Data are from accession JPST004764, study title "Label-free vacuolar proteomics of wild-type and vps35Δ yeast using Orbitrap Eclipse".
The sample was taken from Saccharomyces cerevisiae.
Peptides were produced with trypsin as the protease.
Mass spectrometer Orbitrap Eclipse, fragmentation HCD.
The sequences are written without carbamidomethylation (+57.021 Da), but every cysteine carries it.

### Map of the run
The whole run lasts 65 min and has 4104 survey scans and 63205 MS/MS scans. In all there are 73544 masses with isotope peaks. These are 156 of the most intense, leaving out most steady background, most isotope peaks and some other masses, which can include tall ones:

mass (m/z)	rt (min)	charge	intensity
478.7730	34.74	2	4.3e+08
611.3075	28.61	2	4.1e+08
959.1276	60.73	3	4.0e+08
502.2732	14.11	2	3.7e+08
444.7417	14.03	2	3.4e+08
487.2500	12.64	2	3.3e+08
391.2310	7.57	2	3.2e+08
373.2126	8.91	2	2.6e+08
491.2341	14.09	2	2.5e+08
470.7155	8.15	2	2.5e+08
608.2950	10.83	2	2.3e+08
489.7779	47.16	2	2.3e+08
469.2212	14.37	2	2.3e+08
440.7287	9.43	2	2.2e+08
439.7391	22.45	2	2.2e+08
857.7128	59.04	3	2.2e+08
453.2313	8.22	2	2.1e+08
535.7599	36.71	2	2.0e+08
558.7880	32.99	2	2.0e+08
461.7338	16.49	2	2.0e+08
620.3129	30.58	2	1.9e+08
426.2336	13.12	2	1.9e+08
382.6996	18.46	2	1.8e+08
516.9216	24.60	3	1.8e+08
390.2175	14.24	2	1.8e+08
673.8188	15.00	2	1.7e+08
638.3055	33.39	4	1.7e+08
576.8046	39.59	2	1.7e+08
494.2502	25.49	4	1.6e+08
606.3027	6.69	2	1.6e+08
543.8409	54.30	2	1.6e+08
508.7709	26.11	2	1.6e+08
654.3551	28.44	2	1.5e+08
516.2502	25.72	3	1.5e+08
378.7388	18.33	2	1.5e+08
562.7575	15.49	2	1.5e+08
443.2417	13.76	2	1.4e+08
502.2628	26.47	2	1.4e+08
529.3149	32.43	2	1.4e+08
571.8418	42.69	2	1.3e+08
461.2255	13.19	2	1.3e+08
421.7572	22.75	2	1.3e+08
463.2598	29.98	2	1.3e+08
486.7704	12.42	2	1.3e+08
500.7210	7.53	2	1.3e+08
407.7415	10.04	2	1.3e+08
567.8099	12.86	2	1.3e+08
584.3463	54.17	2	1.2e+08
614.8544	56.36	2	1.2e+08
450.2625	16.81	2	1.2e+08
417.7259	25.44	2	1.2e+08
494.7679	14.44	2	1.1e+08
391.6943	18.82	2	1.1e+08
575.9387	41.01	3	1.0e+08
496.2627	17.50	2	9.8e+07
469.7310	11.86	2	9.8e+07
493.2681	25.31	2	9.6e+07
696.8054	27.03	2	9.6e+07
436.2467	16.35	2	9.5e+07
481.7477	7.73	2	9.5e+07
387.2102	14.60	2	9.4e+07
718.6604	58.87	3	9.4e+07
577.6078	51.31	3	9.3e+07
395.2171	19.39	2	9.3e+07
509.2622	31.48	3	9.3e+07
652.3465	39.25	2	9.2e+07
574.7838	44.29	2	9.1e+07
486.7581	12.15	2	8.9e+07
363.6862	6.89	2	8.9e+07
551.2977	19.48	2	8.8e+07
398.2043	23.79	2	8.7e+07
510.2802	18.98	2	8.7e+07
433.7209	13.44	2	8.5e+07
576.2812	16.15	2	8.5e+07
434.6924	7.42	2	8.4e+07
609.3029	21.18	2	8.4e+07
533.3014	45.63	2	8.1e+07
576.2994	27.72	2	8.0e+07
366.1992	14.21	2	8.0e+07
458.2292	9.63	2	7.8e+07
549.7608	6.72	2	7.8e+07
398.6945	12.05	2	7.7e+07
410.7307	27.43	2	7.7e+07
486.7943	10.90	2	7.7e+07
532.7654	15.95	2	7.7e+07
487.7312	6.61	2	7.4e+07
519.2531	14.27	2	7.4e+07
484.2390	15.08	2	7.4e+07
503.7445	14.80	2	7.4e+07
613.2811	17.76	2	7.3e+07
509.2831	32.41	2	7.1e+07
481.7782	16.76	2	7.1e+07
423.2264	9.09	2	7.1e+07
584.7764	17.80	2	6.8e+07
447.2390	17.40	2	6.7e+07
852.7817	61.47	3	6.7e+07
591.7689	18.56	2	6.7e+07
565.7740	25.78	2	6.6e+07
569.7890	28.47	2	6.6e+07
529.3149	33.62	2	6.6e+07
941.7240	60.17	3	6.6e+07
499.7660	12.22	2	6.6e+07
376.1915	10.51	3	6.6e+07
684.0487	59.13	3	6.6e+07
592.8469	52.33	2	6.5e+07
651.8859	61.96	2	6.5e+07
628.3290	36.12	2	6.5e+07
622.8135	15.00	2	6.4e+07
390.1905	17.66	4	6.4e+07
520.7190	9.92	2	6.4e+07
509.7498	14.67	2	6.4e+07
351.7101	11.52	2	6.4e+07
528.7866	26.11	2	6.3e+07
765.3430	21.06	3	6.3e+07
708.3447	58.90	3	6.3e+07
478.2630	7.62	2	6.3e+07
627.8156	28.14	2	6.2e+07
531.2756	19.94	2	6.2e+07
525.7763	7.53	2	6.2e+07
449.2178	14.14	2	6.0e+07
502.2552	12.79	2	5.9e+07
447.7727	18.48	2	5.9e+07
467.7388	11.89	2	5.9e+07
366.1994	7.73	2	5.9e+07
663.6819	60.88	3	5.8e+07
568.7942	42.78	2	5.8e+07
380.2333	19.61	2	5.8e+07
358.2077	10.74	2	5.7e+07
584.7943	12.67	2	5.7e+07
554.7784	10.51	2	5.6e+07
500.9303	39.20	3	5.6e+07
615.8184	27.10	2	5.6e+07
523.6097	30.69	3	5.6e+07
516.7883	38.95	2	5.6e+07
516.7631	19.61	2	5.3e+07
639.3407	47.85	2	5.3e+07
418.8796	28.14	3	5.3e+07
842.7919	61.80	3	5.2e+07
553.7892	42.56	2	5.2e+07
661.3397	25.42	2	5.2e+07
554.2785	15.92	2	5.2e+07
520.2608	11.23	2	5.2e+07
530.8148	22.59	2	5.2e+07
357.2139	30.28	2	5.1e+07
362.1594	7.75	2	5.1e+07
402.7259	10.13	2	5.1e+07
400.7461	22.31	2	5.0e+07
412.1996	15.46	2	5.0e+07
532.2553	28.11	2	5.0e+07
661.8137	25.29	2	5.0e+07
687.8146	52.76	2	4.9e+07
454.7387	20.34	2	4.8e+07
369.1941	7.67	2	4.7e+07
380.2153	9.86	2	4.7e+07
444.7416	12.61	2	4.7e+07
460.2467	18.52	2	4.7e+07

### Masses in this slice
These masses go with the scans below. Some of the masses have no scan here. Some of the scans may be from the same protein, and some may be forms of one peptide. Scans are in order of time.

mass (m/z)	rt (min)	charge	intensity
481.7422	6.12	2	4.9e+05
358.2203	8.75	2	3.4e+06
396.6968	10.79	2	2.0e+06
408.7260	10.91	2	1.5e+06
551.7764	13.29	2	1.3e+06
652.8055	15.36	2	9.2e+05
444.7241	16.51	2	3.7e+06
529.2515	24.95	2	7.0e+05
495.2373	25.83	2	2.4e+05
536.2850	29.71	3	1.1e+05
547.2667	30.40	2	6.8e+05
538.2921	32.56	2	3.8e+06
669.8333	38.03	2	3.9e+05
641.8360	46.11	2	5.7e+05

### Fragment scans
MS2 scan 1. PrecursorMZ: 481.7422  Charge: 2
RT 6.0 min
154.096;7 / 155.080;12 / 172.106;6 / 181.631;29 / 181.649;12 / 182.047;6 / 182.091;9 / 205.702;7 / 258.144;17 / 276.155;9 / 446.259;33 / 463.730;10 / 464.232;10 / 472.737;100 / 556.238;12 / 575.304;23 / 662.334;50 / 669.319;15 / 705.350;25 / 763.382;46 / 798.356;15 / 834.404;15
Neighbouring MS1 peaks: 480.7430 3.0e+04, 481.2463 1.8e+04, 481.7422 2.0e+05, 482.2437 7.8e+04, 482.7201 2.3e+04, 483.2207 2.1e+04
Likeliest peptide: QATSEGLEK
Confidence: 99%
Protein: Uncharacterized oxidoreductase YKL107W (YKL107W, P34251)
Identified fragments: 172.106 [a2] | 182.091 [b2-H2O] | 258.144 [y2-H2O] | 276.155 [y2] | 446.259 [y4] | 472.737 [precursor-H2O++] | 556.238 [b6-H2O] | 575.304 [y5] | 662.334 [y6] | 669.319 [b7-H2O] | 763.382 [y7] | 798.356 [b8-H2O]

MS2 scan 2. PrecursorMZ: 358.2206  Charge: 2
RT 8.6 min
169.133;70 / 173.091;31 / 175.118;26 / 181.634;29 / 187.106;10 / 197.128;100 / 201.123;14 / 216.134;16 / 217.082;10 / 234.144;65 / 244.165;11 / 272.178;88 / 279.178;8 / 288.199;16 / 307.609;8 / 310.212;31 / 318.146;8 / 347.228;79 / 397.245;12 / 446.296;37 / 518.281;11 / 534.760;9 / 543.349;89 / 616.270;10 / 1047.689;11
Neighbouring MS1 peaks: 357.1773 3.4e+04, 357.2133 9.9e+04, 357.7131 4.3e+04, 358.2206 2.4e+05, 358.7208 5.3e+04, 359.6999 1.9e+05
Likeliest peptide: TAPVISK
Confidence: 99%
Protein: Protein YSY6 (YSY6, P38374)
Identified fragments: 169.133 [internal PV-CO] | 173.091 [b2] | 197.128 [internal PV] | 201.123 [internal IS] | 216.134 [y2-H2O] | 234.144 [y2] | 272.178 [y5++] | 310.212 [internal PVI] | 347.228 [y3] | 397.245 [internal PVIS] | 446.296 [y4] | 543.349 [y5]

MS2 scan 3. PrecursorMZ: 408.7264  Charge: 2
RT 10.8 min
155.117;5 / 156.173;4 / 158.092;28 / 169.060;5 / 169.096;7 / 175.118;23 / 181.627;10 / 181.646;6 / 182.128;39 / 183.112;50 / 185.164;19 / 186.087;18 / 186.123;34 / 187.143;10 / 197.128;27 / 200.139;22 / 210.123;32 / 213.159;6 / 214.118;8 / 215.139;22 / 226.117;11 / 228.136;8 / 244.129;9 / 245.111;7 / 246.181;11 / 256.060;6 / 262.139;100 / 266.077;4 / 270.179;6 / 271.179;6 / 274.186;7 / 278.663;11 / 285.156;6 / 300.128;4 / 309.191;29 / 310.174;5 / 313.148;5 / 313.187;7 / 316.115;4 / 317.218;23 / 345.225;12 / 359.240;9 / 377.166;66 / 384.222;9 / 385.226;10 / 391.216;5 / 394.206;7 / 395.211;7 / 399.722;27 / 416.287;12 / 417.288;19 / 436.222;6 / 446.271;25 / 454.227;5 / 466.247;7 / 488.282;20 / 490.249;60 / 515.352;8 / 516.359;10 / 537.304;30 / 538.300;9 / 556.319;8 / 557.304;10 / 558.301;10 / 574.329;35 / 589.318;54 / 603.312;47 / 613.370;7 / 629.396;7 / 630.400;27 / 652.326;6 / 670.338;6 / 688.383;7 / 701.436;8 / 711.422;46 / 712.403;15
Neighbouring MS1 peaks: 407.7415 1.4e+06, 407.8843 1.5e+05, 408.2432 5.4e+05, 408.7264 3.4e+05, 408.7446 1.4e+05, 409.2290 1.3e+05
Likeliest peptide: QVVIDDK
Confidence: 99%
Protein: Ras-like protein 1 (RAS1, P01119)
Identified fragments: 200.139 [a2] | 210.123 [b2-H2O] | 228.136 [b2] | 244.129 [y2-H2O] | 245.111 [y2-NH3] | 262.139 [y2] | 309.191 [b3-H2O] | 310.174 [b3-NH3] | 377.166 [y3] | 399.722 [precursor-H2O++] | 490.249 [y4] | 537.304 [b5-H2O] | 589.318 [y5] | 652.326 [b6-H2O] | 670.338 [b6] | 688.383 [y6]
Looks chimeric with: NANVVAVK [z=2] - 186.087 [b2] | 246.181 [y2] | 300.128 [b3] | 317.218 [y3] | 416.287 [y4] | 515.352 [y5] | 629.396 [y6]

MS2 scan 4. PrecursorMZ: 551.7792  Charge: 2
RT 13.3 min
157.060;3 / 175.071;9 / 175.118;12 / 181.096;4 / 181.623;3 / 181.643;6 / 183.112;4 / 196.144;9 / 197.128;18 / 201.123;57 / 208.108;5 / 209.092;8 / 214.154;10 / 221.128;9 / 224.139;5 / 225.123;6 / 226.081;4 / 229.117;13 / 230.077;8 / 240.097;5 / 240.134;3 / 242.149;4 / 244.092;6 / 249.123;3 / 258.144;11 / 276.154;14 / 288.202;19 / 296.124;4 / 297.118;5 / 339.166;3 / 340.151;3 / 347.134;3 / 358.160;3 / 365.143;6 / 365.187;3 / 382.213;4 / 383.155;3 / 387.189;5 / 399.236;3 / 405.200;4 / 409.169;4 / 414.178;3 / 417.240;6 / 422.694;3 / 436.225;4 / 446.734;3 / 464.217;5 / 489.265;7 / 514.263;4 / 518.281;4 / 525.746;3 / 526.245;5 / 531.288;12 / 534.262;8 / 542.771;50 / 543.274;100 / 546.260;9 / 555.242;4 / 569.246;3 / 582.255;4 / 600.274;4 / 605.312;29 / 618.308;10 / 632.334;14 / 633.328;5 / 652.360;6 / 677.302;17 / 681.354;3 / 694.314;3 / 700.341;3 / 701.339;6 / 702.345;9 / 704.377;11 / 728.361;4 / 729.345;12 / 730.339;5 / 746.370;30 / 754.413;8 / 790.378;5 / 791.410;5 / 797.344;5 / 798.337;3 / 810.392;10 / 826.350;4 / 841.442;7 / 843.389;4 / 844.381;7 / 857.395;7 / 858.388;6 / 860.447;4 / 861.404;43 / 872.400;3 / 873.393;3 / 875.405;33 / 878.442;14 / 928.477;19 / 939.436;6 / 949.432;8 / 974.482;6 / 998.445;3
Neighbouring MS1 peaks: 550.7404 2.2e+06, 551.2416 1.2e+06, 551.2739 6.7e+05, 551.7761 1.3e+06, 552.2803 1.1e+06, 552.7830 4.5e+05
Likeliest peptide: QLDNTNEIR
Confidence: 99%
Protein: Ras-like protein 1 (RAS1, P01119)
Identified fragments: 175.118 [y1] | 214.154 [a2] | 224.139 [b2-H2O] | 225.123 [b2-NH3] | 226.081 [internal NE-H2O] | 230.077 [internal DN] | 242.149 [b2] | 244.092 [internal NE] | 288.202 [y2] | 339.166 [b3-H2O] | 340.151 [b3-NH3] | 399.236 [y3-H2O] | 417.240 [y3] | 422.694 [y7-NH3++] | 514.263 [y4-NH3] | 531.288 [y4] | 542.771 [precursor-H2O++] | 555.242 [b5-NH3] | 632.334 [y5] | 728.361 [y6-H2O] | 729.345 [y6-NH3] | 746.370 [y6] | 797.344 [b7-H2O] | 843.389 [y7-H2O] | 844.381 [y7-NH3] | 861.404 [y7] | 974.482 [y8]
Looks chimeric with: DLEQENVEK [z=2] - 229.117 [b2] | 276.154 [y2] | 358.160 [b3] | 489.265 [y4] | 618.308 [y5] | 875.405 [y7]

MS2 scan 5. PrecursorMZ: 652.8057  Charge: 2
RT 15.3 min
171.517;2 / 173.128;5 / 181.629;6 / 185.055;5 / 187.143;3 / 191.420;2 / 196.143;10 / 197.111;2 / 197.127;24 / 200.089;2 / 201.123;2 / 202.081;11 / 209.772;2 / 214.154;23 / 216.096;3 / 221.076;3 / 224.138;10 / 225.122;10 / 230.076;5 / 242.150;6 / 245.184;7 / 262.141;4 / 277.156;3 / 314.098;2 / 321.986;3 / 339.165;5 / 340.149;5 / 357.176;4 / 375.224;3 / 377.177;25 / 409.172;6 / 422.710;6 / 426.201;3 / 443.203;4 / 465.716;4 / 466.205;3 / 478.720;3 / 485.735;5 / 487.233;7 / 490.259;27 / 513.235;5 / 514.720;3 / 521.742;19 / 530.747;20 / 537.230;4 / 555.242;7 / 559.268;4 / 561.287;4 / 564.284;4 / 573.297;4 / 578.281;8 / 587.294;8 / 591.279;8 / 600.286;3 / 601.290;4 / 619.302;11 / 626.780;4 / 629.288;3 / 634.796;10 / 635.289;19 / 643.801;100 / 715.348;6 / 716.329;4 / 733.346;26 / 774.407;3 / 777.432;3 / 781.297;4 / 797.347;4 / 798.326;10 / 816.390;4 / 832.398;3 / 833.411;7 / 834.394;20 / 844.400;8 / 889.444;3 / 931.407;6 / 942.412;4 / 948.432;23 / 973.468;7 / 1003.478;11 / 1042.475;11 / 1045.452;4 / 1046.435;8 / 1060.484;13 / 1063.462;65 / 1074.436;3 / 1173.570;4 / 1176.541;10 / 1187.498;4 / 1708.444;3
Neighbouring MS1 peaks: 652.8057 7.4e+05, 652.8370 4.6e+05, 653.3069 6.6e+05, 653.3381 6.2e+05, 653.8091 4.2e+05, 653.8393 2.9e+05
Compared with scan 4, the neutral mass is about 202.05 Da heavier. Shared peaks include scan 4's b2. Moved by the same mass: that scan's y1 to 377.177 (y3 here), y2 to 490.259 (y4 here), y3 to 619.302 (y5 here), y4 to 733.346 (y6 here), y5 to 834.394 (y7 here).
Likeliest peptide: QLDNTNEIRDS
Confidence: 99%
Protein: Ras-like protein 1 (RAS1, P01119)
Identified fragments: 202.081 [internal DN-CO] | 214.154 [a2] | 216.096 [internal NT] | 221.076 [y2] | 224.138 [b2-H2O] | 225.122 [b2-NH3] | 230.076 [internal DN] | 242.150 [b2] | 339.165 [b3-H2O] | 340.149 [b3-NH3] | 357.176 [b3] | 377.177 [y3] | 465.716 [y8-H2O++] | 466.205 [y8-NH3++] | 490.259 [y4] | 555.242 [b5-NH3] | 591.279 [b10-H2O++] | 600.286 [b10++] | 601.290 [y5-H2O] | 619.302 [y5] | 643.801 [precursor-H2O++] | 733.346 [y6] | 797.347 [b7-H2O] | 798.326 [b7-NH3] | 816.390 [y7-H2O] | 834.394 [y7] | 931.407 [y8-NH3] | 948.432 [y8] | 1045.452 [y9-H2O] | 1046.435 [y9-NH3] | 1063.462 [y9] | 1176.541 [y10]

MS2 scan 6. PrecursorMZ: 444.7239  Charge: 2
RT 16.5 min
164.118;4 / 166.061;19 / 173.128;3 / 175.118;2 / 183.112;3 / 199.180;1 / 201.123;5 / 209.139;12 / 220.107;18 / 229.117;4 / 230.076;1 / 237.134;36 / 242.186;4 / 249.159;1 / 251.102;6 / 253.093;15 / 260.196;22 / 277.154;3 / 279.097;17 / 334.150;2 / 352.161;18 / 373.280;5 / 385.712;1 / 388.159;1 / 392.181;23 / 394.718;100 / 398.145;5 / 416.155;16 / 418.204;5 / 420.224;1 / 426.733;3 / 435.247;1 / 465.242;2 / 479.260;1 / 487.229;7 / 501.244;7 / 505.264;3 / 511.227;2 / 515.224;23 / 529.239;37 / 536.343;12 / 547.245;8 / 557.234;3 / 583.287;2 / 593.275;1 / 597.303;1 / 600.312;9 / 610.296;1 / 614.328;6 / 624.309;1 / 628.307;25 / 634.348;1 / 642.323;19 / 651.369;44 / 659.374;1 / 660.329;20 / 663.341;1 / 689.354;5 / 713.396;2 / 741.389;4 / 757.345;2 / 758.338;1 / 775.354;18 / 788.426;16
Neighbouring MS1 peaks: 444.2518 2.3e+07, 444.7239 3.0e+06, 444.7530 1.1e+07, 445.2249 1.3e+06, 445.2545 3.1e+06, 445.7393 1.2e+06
Likeliest peptide: LDLENER
Confidence: 99%
Protein: Ras-like protein 1 (RAS1, P01119)
Identified fragments: 175.118 [y1] | 201.123 [a2] | 229.117 [b2] | 418.204 [y3] | 529.239 [y4-H2O] | 547.245 [y4] | 642.323 [y5-H2O] | 660.329 [y5] | 757.345 [y6-H2O] | 775.354 [y6]
Looks chimeric with: VHDYLLK [z=2] - 237.134 [b2] | 260.196 [y2] | 352.161 [b3] | 373.280 [y3] | 515.224 [b4] | 536.343 [y4] | 628.307 [b5] | 651.369 [y5] | 741.389 [b6] | 788.426 [y6]

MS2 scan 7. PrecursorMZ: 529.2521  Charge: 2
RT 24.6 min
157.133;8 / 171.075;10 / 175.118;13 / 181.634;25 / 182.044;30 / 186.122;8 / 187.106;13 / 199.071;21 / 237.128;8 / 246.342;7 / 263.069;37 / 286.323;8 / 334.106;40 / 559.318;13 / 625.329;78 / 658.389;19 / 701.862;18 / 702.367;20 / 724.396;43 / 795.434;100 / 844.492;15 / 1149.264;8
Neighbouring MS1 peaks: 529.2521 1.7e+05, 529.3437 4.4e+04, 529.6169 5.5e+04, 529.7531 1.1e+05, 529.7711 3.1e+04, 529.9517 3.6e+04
Likeliest peptide: DM(+15.99)AVSYLSR
Confidence: 99%
Protein: Uncharacterized oxidoreductase YKL107W (YKL107W, P34251)
Identified fragments: 175.118 [y1] | 187.106 [internal VS] | 199.071 [b2-CH4SO] | 263.069 [b2] | 334.106 [b3] | 625.329 [y5] | 724.396 [y6] | 795.434 [y7]

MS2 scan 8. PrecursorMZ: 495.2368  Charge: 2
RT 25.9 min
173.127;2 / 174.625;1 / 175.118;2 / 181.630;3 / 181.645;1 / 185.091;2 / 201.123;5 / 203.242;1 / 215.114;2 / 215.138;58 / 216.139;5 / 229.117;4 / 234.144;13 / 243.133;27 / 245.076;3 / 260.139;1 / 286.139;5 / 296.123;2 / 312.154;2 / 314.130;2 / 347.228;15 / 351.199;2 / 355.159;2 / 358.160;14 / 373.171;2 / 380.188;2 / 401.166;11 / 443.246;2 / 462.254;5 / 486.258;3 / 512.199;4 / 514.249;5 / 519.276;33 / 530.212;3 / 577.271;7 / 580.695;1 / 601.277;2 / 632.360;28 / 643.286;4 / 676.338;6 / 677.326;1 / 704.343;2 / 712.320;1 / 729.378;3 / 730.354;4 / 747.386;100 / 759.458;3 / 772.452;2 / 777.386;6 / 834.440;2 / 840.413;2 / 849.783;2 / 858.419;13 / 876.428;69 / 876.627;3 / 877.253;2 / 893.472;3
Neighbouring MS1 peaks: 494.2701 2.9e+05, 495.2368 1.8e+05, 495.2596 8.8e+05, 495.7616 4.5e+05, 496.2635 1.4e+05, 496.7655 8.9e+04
Likeliest peptide: DPTVSWER
Confidence: 65%
Other contenders: another sequence or form 35%
Protein: Uncharacterized oxidoreductase YKL107W (YKL107W, P34251), if the peptide is right
Identified fragments: 175.118 [y1] | 185.091 [a2] | 286.139 [a3] | 296.123 [b3-H2O] | 314.130 [b3] | 380.188 [y6-H2O++] | 577.271 [y4] | 676.338 [y5] | 777.386 [y6]

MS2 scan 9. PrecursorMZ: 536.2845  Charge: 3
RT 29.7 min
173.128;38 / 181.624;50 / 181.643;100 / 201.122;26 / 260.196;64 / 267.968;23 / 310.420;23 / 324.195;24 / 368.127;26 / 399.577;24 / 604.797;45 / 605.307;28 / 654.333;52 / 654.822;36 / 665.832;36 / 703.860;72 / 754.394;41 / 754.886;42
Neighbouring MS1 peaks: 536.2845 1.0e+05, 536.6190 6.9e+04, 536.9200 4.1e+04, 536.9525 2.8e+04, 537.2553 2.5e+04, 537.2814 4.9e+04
Likeliest peptide: VTVVGQTFRDEDLK
Confidence: 90%
Protein: Uncharacterized oxidoreductase YKL107W (YKL107W, P34251)
Identified fragments: 173.128 [a2] | 201.122 [b2] | 260.196 [y2] | 604.797 [y10++] | 654.333 [y11++] | 703.860 [y12++] | 754.394 [y13++]

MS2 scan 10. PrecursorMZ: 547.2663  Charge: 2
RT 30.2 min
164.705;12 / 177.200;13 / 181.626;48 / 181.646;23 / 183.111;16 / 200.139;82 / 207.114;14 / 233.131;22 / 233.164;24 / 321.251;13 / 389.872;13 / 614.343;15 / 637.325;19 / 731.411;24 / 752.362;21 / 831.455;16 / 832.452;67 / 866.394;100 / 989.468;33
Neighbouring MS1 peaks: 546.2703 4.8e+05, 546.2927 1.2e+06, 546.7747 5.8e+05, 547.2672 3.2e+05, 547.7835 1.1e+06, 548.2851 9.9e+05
Likeliest peptide: NINDIDFSR
Confidence: 90%
Protein: Uncharacterized oxidoreductase YKL107W (YKL107W, P34251)
Identified fragments: 200.139 [a2] | 637.325 [y5] | 752.362 [y6] | 866.394 [y7]

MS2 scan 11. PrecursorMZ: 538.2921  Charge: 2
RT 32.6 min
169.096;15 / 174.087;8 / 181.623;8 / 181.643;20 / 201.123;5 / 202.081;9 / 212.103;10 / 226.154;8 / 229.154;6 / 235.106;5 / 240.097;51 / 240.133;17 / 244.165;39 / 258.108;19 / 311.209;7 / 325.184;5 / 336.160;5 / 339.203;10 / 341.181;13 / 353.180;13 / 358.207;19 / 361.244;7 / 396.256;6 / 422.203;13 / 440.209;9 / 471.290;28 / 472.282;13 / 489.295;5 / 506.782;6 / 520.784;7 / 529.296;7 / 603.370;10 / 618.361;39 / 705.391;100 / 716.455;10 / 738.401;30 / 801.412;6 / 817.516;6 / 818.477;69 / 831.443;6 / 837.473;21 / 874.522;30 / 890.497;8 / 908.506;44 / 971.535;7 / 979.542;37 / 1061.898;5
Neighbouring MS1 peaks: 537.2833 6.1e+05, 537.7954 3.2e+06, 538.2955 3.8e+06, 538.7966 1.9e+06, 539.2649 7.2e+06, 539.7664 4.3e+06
Likeliest peptide: EQLSFINPK
Confidence: 99%
Protein: Signal recognition particle subunit SEC65 (SEC65, P29478)
Identified fragments: 201.123 [internal LS] | 212.103 [internal NP] | 226.154 [y2-H2O] | 235.106 [internal SF] | 240.097 [b2-H2O] | 244.165 [y2] | 258.108 [b2] | 325.184 [internal INP] | 341.181 [y3-NH3] | 353.180 [b3-H2O] | 358.207 [y3] | 440.209 [b4-H2O] | 471.290 [y4] | 618.361 [y5] | 705.391 [y6] | 818.477 [y7]

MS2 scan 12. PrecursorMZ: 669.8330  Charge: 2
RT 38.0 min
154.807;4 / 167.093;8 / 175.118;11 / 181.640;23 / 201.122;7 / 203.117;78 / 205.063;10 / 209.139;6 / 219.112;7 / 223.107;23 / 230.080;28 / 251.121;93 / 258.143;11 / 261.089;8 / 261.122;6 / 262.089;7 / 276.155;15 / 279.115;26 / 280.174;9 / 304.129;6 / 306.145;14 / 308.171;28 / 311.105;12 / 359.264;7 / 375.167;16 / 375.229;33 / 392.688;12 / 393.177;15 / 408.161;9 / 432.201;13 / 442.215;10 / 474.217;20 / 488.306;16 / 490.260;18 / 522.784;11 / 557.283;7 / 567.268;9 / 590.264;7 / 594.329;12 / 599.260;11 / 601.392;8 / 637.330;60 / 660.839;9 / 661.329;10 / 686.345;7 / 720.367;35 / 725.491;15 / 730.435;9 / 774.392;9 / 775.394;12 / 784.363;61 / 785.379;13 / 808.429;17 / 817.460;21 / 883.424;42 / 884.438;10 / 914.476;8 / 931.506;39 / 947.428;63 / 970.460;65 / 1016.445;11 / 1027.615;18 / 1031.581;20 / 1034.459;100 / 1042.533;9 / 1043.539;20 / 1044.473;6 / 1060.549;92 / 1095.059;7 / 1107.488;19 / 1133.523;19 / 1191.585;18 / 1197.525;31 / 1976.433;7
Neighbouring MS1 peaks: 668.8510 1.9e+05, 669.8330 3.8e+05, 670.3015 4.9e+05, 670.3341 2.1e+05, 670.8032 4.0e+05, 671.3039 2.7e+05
Likeliest peptide: FMENSELLVEK
Confidence: 99%
Protein: Uncharacterized oxidoreductase YKL107W (YKL107W, P34251)
Identified fragments: 251.121 [a2] | 258.143 [y2-H2O] | 276.155 [y2] | 279.115 [b2] | 375.229 [y3] | 408.161 [b3] | 488.306 [y4] | 601.392 [y5] | 661.329 [precursor-NH3++] | 730.435 [y6] | 817.460 [y7] | 914.476 [y8-NH3] | 931.506 [y8] | 947.428 [b8-NH3] | 1042.533 [y9-H2O] | 1043.539 [y9-NH3] | 1060.549 [y9] | 1191.585 [y10]

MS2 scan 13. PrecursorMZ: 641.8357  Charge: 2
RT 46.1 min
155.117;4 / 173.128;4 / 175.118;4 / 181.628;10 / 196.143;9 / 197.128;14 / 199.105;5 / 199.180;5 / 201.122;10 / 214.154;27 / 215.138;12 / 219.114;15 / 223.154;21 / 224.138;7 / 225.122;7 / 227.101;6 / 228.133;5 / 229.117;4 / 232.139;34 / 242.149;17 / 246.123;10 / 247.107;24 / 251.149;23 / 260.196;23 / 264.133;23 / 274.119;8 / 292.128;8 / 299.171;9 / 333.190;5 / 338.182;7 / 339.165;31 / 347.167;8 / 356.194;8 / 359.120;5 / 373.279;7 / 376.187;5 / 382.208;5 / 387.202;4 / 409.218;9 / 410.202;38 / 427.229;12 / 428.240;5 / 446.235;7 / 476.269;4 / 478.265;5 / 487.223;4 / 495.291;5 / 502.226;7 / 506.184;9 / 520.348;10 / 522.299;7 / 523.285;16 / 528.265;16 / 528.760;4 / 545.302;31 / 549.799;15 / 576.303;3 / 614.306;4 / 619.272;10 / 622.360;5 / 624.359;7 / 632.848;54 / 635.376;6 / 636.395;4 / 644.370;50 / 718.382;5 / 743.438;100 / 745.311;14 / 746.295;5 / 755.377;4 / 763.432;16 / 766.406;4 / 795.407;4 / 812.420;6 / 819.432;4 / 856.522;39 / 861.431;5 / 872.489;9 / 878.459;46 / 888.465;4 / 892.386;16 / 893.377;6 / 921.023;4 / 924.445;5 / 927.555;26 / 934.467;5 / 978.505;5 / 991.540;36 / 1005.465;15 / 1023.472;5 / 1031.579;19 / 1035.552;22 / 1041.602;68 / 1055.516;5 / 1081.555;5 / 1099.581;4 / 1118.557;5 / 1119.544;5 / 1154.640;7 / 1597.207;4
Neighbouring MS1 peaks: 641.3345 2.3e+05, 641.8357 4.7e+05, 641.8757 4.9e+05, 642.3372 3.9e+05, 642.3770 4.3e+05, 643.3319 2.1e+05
Likeliest peptide: QYIDQDFILK
Confidence: 99%
Protein: Serine/threonine-protein phosphatase 2A 56 kDa regulatory subunit delta isoform (RTS1, P38903)
Identified fragments: 260.196 [y2] | 264.133 [a2] | 274.119 [b2-H2O] | 292.128 [b2] | 359.120 [internal DQD] | 373.279 [y3] | 376.187 [internal DFI] | 387.202 [b3-H2O] | 502.226 [b4-H2O] | 506.184 [internal DQDF] | 520.348 [y4] | 635.376 [y5] | 745.311 [b6-H2O] | 746.295 [b6-NH3] | 763.432 [y6] | 861.431 [y7-NH3] | 878.459 [y7] | 892.386 [b7-H2O] | 991.540 [y8] | 1005.465 [b8-H2O] | 1023.472 [b8] | 1118.557 [b9-H2O]

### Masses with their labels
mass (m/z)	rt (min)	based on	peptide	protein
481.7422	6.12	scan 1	QATSEGLEK	YKL107W
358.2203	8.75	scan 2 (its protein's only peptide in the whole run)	TAPVISK	YSY6 (rests on one peptide)
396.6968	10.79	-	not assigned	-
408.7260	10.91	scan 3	QVVIDDK	RAS1
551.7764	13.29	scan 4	QLDNTNEIR	RAS1
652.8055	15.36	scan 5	QLDNTNEIRDS	RAS1
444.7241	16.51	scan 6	LDLENER	RAS1
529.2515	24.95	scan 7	DM(+15.99)AVSYLSR	YKL107W
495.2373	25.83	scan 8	DPTVSWER (uncertain)	YKL107W, if the peptide is right
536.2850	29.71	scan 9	VTVVGQTFRDEDLK	YKL107W
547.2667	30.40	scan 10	NINDIDFSR	YKL107W
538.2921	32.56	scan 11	EQLSFINPK	SEC65
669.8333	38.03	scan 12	FMENSELLVEK	YKL107W
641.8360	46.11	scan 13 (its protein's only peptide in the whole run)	QYIDQDFILK	RTS1 (rests on one peptide)

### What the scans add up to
- Scans 1, 7, 9, 10 and 12: 5 peptides of Uncharacterized oxidoreductase YKL107W (YKL107W, P34251). These scans cover residues 15-23, 50-63, 109-126 and 286-296 of its 309 residues. Scan 8 may belong here too.
- Scans 3, 4, 5 and 6: 4 peptides of Ras-like protein 1 (RAS1, P01119). These scans cover residues 50-56, 125-131 and 184-194 of its 309 residues.